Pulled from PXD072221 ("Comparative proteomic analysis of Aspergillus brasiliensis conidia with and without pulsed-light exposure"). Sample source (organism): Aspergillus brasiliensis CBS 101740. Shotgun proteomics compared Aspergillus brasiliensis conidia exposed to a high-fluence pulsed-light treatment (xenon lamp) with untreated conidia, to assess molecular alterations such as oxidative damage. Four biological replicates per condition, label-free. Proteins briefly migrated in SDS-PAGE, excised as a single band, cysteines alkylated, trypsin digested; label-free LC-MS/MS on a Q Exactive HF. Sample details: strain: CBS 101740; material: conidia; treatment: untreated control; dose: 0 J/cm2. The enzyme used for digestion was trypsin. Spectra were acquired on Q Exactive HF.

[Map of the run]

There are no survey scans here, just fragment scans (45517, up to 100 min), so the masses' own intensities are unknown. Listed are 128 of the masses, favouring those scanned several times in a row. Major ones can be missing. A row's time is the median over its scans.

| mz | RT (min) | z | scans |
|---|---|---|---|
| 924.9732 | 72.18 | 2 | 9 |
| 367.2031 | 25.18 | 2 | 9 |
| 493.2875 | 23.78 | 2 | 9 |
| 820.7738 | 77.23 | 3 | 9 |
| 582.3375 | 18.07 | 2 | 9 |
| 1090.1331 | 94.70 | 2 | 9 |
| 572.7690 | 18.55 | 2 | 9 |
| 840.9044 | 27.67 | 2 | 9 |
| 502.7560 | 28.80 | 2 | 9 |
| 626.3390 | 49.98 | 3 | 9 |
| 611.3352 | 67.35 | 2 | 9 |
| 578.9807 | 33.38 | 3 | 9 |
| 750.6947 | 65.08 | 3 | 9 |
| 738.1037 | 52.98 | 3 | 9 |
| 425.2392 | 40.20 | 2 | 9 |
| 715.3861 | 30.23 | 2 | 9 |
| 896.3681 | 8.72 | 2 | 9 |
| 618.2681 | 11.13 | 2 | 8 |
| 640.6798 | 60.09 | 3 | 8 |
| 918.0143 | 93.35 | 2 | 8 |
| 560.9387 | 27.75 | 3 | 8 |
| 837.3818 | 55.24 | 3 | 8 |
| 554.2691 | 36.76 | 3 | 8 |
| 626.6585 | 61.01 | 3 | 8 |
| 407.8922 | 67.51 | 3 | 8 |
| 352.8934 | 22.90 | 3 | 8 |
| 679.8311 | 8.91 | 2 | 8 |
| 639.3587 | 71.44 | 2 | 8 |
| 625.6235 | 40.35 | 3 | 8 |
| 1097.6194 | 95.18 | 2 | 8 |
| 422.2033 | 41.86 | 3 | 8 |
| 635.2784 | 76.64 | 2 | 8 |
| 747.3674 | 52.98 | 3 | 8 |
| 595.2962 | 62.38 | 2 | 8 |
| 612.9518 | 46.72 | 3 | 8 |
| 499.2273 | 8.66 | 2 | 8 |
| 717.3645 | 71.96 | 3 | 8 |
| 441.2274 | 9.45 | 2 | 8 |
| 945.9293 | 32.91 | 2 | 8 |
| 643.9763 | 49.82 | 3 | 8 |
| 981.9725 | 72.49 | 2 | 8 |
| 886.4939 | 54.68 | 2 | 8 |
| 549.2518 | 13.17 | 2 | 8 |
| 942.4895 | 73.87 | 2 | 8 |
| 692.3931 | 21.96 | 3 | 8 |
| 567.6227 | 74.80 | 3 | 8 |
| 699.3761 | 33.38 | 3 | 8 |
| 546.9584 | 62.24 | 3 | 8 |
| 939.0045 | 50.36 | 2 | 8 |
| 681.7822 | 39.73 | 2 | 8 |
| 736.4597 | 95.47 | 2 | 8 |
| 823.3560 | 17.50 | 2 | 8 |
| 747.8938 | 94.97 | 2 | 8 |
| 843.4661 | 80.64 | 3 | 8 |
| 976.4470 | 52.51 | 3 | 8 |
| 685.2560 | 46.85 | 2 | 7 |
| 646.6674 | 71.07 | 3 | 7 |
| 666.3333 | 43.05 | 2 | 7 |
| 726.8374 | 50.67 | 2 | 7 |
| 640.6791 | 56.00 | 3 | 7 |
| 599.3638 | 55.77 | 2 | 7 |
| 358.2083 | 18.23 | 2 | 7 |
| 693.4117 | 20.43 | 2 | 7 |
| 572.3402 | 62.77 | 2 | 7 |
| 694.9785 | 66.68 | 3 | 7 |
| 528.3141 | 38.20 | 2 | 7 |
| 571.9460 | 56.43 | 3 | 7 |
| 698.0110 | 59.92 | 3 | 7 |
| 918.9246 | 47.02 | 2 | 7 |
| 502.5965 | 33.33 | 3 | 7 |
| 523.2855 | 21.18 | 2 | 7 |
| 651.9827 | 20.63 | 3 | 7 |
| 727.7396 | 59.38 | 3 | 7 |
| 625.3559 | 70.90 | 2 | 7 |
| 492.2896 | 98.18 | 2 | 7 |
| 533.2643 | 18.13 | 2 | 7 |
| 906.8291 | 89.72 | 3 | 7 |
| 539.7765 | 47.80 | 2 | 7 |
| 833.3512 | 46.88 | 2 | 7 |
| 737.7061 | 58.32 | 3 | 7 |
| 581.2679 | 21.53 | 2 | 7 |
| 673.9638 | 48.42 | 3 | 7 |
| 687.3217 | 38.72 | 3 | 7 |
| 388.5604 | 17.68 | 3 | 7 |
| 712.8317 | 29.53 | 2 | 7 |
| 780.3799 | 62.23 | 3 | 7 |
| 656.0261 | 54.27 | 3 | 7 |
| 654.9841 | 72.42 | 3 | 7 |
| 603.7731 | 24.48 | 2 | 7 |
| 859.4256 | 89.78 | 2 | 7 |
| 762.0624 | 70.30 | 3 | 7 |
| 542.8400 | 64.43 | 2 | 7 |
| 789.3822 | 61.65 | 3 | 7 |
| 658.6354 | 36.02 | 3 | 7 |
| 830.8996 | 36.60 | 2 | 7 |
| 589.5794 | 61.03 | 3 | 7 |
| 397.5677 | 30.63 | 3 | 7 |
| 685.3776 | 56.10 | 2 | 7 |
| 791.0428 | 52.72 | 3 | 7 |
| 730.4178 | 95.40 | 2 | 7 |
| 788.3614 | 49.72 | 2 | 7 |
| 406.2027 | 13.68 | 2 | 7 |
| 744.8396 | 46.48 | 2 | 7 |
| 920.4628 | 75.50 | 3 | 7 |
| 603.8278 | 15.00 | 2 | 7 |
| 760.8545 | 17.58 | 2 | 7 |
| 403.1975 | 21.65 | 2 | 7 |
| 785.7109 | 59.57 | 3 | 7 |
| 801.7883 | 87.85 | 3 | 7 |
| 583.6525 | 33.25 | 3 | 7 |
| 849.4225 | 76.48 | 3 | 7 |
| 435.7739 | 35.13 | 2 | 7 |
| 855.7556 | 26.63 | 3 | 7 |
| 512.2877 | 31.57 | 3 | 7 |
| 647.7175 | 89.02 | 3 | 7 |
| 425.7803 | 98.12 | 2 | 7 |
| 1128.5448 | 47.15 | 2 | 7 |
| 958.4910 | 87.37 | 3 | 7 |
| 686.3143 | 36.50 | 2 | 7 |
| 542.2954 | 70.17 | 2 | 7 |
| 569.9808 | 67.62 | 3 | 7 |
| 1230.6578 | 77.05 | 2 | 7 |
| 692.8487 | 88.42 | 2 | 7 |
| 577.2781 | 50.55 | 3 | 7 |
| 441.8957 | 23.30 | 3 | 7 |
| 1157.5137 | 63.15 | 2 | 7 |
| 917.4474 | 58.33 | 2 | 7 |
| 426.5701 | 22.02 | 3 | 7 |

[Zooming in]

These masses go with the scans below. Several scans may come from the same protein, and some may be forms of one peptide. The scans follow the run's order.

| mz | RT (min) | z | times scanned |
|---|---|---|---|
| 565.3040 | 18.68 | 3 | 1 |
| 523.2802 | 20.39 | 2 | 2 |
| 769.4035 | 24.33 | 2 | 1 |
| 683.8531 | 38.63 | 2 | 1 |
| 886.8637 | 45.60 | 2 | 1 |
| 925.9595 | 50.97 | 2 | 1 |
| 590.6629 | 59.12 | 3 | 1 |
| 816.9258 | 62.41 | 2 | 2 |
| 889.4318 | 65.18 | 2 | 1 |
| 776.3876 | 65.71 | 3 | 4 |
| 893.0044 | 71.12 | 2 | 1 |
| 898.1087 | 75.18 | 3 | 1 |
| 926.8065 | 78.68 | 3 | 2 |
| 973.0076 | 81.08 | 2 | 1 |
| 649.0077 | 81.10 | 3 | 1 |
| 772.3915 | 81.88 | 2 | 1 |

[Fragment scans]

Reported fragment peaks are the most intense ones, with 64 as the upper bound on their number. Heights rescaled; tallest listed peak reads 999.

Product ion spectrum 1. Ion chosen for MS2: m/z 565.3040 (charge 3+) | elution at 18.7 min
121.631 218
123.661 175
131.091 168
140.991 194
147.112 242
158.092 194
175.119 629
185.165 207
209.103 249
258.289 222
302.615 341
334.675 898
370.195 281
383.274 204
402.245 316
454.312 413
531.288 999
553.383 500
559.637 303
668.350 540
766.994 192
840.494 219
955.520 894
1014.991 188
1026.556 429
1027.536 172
Peptide: RIIAVTGEDAHEVQR - 0.99
Protein: Alanine--tRNA ligase (ALA1, A0A1L9UII1)
Ion assignments: 158.092 -> y1-NH3+ | 175.119 -> y1+ | 209.103 -> int AH | 334.675 -> y5++ | 370.195 -> y6++ | 383.274 -> b3+ | 402.245 -> y3+ | 454.312 -> b4+ | 531.288 -> y4+ | 553.383 -> b5+ | 559.637 -> prec-NH3+++ | 668.350 -> y5+ | 840.494 -> b8+ | 955.520 -> b9+ | 1026.556 -> b10+

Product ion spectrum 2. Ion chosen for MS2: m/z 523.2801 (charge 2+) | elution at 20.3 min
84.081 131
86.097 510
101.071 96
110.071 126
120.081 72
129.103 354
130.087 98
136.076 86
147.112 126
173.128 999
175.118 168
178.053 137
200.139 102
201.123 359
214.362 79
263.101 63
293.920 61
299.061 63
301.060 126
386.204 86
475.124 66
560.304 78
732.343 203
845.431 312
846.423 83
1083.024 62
Peptide: TVLGDGVEQK - 0.90
Protein: Alanine--tRNA ligase (ALA1, A0A1L9UII1)
Ion assignments: 84.081 -> K-NH3 immonium | 86.097 -> L/I immonium | 101.071 -> Q immonium | 129.103 -> y1-H2O+ | 130.087 -> y1-NH3+ | 147.112 -> y1+ | 173.128 -> a2+ | 201.123 -> b2+ | 386.204 -> y3-H2O+ | 560.304 -> y5+ | 732.343 -> y7+ | 845.431 -> y8+

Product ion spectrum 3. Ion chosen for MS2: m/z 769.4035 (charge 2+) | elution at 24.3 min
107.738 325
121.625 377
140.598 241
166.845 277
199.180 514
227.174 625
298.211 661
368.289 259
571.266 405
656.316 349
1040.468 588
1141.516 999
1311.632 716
Peptide: IIAVTGEDAHEVQR - 0.90
Protein: Alanine--tRNA ligase (ALA1, A0A1L9UII1)
Ion assignments: 199.180 -> a2+ | 227.174 -> b2+ | 298.211 -> b3+ | 571.266 -> y10++ | 656.316 -> y12++ | 1040.468 -> y9+ | 1141.516 -> y10+ | 1311.632 -> y12+

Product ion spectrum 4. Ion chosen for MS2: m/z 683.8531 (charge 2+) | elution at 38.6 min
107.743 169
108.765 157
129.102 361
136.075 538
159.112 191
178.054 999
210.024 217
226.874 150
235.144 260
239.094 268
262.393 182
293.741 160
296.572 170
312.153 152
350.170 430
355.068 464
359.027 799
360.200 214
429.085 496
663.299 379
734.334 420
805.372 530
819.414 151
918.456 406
Peptide: SVYVLAASTDQGR - 0.99
Protein: Alanine--tRNA ligase (ALA1, A0A1L9UII1)
Ion assignments: 136.075 -> Y immonium | 159.112 -> a2+ | 350.170 -> b3+ | 360.200 -> y3+ | 663.299 -> y6+ | 734.334 -> y7+ | 805.372 -> y8+ | 918.456 -> y9+

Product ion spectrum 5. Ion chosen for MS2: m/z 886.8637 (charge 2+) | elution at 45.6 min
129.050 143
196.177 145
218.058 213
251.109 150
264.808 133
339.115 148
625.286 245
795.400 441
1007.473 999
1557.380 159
Peptide: GC(+57.02)FGNDDPDGIDTAYR - 0.90
Protein: Alanine--tRNA ligase (ALA1, A0A1L9UII1)
Ion assignments: 218.058 -> b2+ | 625.286 -> y5+ | 795.400 -> y7+ | 1007.473 -> y9+

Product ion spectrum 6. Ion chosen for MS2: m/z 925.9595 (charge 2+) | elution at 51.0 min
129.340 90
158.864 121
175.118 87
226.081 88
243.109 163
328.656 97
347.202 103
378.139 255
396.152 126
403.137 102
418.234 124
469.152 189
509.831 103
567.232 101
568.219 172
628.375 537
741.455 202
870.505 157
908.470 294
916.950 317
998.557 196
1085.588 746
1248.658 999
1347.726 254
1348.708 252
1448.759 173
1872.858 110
Peptide: QNC(+57.02)TVYSQELPLATAR - 0.99
Protein: Alanine--tRNA ligase (ALA1, A0A1L9UII1)
Ion assignments: 175.118 -> y1+ | 226.081 -> b2-NH3+ | 243.109 -> b2+ | 347.202 -> y3+ | 403.137 -> b3+ | 418.234 -> y4+ | 628.375 -> y6+ | 741.455 -> y7+ | 870.505 -> y8+ | 916.950 -> prec-H2O++ | 998.557 -> y9+ | 1085.588 -> y10+ | 1248.658 -> y11+ | 1347.726 -> y12+ | 1448.759 -> y13+

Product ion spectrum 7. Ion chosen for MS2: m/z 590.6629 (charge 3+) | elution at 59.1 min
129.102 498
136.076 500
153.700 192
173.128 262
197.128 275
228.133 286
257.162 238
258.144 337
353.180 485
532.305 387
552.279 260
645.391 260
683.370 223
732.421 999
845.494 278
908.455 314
Peptide: QIQAELNQLSISAVQK - 0.90
Protein: Alanine--tRNA ligase (ALA1, A0A1L9UII1)
Ion assignments: 129.102 -> y1-H2O+ | 228.133 -> int LN | 258.144 -> y2-NH3+ | 353.180 -> b3-NH3+ | 532.305 -> y5+ | 552.279 -> b5-H2O+ | 645.391 -> y6+ | 683.370 -> b6+ | 732.421 -> y7+ | 845.494 -> y8+

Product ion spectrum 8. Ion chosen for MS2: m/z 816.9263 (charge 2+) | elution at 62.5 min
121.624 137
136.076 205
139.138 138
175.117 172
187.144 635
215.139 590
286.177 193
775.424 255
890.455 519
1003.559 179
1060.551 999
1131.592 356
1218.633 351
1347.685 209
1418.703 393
Peptide: TLAESAGLDATEVLSR - 0.99
Protein: CCT-theta (ASPBRDRAFT_43685, A0A1L9UGM3)
Ion assignments: 175.117 -> y1+ | 187.144 -> a2+ | 215.139 -> b2+ | 286.177 -> b3+ | 775.424 -> y7+ | 890.455 -> y8+ | 1003.559 -> y9+ | 1060.551 -> y10+ | 1131.592 -> y11+ | 1218.633 -> y12+ | 1347.685 -> y13+ | 1418.703 -> y14+

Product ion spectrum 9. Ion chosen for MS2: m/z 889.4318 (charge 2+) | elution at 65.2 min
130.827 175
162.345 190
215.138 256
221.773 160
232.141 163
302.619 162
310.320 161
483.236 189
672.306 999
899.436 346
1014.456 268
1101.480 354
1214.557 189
Peptide: TLMFAISDGAVPNNDGR - 0.90
Protein: Alanine--tRNA ligase (ALA1, A0A1L9UII1)
Ion assignments: 215.138 -> b2+ | 232.141 -> y2+ | 672.306 -> y6+ | 899.436 -> y9+ | 1014.456 -> y10+ | 1101.480 -> y11+ | 1214.557 -> y12+

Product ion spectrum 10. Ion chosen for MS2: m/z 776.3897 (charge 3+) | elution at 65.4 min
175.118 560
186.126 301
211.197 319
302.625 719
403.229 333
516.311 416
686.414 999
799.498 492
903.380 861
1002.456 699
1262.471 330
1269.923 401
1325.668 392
Peptide: VFHSSTDEVPDGEQLGIILDR - 0.90
Protein: Alanine--tRNA ligase (ALA1, A0A1L9UII1)
Ion assignments: 175.118 -> y1+ | 403.229 -> y3+ | 516.311 -> y4+ | 686.414 -> y6+ | 799.498 -> y7+ | 903.380 -> b8+ | 1002.456 -> b9+

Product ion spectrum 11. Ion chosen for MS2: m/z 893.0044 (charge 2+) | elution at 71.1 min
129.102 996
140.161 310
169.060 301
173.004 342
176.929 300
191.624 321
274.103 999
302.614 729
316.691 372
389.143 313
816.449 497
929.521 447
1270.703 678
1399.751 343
Peptide: TGDIKDLIILEEGGIAK - 0.90
Protein: Alanine--tRNA ligase (ALA1, A0A1L9UII1)
Ion assignments: 129.102 -> y1-H2O+ | 274.103 -> b3+ | 816.449 -> y8+ | 929.521 -> y9+ | 1270.703 -> y12+

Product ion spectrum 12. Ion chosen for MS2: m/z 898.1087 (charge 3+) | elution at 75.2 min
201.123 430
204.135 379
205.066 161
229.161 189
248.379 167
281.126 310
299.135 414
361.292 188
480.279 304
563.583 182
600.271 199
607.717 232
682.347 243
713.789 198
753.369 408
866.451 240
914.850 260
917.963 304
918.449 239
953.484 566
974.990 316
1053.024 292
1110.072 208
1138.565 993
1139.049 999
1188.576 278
Peptide: GATSVGN(+0.98)GVNPDRVDEAVSLASDYLGK - 0.40 or another sequence or form - 0.60
Protein: Alanine--tRNA ligase (ALA1, A0A1L9UII1), if the peptide is right
Ion assignments: 201.123 -> int SL | 204.135 -> y2+ | 299.135 -> b4-H2O+ | 480.279 -> y4+ | 682.347 -> y6+ | 753.369 -> y7+ | 866.451 -> y8+ | 917.963 -> y17++ | 953.484 -> y9+ | 974.990 -> y18++ | 1053.024 -> y20++ | 1139.049 -> y22++ | 1188.576 -> y23++

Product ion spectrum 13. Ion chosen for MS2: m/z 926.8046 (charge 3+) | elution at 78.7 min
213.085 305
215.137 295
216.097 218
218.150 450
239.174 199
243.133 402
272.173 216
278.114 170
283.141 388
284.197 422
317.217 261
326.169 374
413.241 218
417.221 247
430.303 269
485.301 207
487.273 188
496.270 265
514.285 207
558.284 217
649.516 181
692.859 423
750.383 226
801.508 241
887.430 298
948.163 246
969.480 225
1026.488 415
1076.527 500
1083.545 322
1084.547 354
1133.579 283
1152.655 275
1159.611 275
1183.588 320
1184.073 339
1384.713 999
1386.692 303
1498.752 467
Peptide: VALETITNYFQNPENQDKGWLVAK - 0.90
Protein: Alanine--tRNA ligase (ALA1, A0A1L9UII1)
Ion assignments: 215.137 -> int TI | 216.097 -> int TN | 218.150 -> y2+ | 243.133 -> int LE | 278.114 -> int NY | 284.197 -> b3+ | 317.217 -> y3+ | 413.241 -> b4+ | 430.303 -> y4+ | 496.270 -> b5-H2O+ | 514.285 -> b5+ | 692.859 -> y12++ | 801.508 -> y7+ | 1076.527 -> y18++ | 1183.588 -> y20++ | 1384.713 -> y12+ | 1498.752 -> y13+

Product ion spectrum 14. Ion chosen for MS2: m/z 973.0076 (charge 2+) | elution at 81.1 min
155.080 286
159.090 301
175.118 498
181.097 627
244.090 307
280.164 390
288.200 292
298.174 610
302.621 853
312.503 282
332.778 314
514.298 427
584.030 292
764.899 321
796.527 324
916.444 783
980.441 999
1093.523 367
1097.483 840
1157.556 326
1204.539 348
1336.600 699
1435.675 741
Peptide: IVPTVVDQLGDM(+15.99)FPELR - 0.90
Protein: Alanine--tRNA ligase (ALA1, A0A1L9UII1)
Ion assignments: 175.118 -> y1+ | 280.164 -> int VPT-H2O | 288.200 -> y2+ | 298.174 -> int VPT | 514.298 -> y4+ | 916.444 -> y8-CH4SO+ | 980.441 -> y8+ | 1093.523 -> y9+ | 1336.600 -> y11+ | 1435.675 -> y12+

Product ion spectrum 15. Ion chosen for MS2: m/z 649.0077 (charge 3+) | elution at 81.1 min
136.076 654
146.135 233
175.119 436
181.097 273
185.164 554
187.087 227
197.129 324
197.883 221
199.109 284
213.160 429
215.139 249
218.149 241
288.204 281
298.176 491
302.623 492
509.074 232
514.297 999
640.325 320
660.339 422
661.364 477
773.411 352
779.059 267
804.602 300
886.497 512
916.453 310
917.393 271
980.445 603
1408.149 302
Same neutral mass as scan 14, in a different charge state and at about the same time. Shared peaks include scan 14's y1+, y2+, y4+ and y8+.
Peptide: IVPTVVDQLGDM(+15.99)FPELR - 0.90
Protein: Alanine--tRNA ligase (ALA1, A0A1L9UII1)
Ion assignments: 175.119 -> y1+ | 185.164 -> a2+ | 213.160 -> b2+ | 288.204 -> y2+ | 298.176 -> int VPT | 514.297 -> y4+ | 640.325 -> int PTVVDQ | 661.364 -> y5+ | 916.453 -> y16++ | 980.445 -> y8+

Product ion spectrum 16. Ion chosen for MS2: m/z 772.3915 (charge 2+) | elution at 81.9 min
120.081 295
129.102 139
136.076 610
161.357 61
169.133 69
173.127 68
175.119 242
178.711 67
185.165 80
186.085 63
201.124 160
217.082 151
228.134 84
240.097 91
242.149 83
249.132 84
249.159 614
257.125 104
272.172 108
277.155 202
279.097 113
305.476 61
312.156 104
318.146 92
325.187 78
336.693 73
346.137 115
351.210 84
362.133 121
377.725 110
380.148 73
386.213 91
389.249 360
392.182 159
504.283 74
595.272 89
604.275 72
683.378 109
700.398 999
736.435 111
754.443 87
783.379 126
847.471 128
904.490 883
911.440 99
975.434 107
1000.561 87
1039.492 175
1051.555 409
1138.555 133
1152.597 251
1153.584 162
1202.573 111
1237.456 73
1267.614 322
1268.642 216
Peptide: LYDTFGFPVDLTR - 0.99
Protein: Alanine--tRNA ligase (ALA1, A0A1L9UII1)
Ion assignments: 120.081 -> F immonium | 136.076 -> Y immonium | 175.119 -> y1+ | 217.082 -> int DT | 249.159 -> a2+ | 277.155 -> b2+ | 279.097 -> int YD | 312.156 -> int PVD | 362.133 -> int YDT-H2O | 380.148 -> int YDT | 389.249 -> y3+ | 392.182 -> b3+ | 504.283 -> y4+ | 683.378 -> y6-NH3+ | 700.398 -> y6+ | 847.471 -> y7+ | 904.490 -> y8+ | 1051.555 -> y9+ | 1152.597 -> y10+ | 1267.614 -> y11+ | 1268.642 -> b11+
Another precursor seems to contribute: QGALISLAM(+15.99)VLVQQNEAM(+15.99)NPR (3+, m/z 772.40): 257.125 -> b3+ | 272.172 -> y2+ | 386.213 -> y3+ | 754.443 -> b8+ | 975.434 -> y8+

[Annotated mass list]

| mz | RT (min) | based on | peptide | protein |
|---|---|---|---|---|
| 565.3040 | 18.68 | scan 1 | RIIAVTGEDAHEVQR | ALA1 |
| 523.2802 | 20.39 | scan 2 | TVLGDGVEQK | ALA1 |
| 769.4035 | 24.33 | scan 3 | IIAVTGEDAHEVQR | ALA1 |
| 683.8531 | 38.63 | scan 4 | SVYVLAASTDQGR | ALA1 |
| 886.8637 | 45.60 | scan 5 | GC(+57.02)FGNDDPDGIDTAYR | ALA1 |
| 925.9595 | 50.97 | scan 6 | QNC(+57.02)TVYSQELPLATAR | ALA1 |
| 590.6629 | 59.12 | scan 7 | QIQAELNQLSISAVQK | ALA1 |
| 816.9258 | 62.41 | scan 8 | TLAESAGLDATEVLSR | CCT-theta (A0A1L9UGM3) |
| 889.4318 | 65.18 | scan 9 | TLMFAISDGAVPNNDGR | ALA1 |
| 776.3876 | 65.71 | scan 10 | VFHSSTDEVPDGEQLGIILDR | ALA1 |
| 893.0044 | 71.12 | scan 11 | TGDIKDLIILEEGGIAK | ALA1 |
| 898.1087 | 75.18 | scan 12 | GATSVGN(+0.98)GVNPDRVDEAVSLASDYLGK (only a guess) | ALA1, if the peptide is right |
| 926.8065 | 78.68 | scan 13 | VALETITNYFQNPENQDKGWLVAK | ALA1 |
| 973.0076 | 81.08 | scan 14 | IVPTVVDQLGDM(+15.99)FPELR | ALA1 |
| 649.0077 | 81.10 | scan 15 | IVPTVVDQLGDM(+15.99)FPELR | ALA1 |
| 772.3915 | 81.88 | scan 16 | LYDTFGFPVDLTR | ALA1 |

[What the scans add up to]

- Scans 1, 2, 3, 4, 5, 6, 7, 9, 10, 11, 13, 14, 15 and 16: 13 peptides of Alanine--tRNA ligase (ALA1, A0A1L9UII1). These scans cover residues 345-360, 368-384, 414-430, 481-493, 572-592, 674-683, 720-735, 789-805, 809-823, 850-865, 893-916 and 941-953 of its 1019 residues. Scan 12 may belong here too.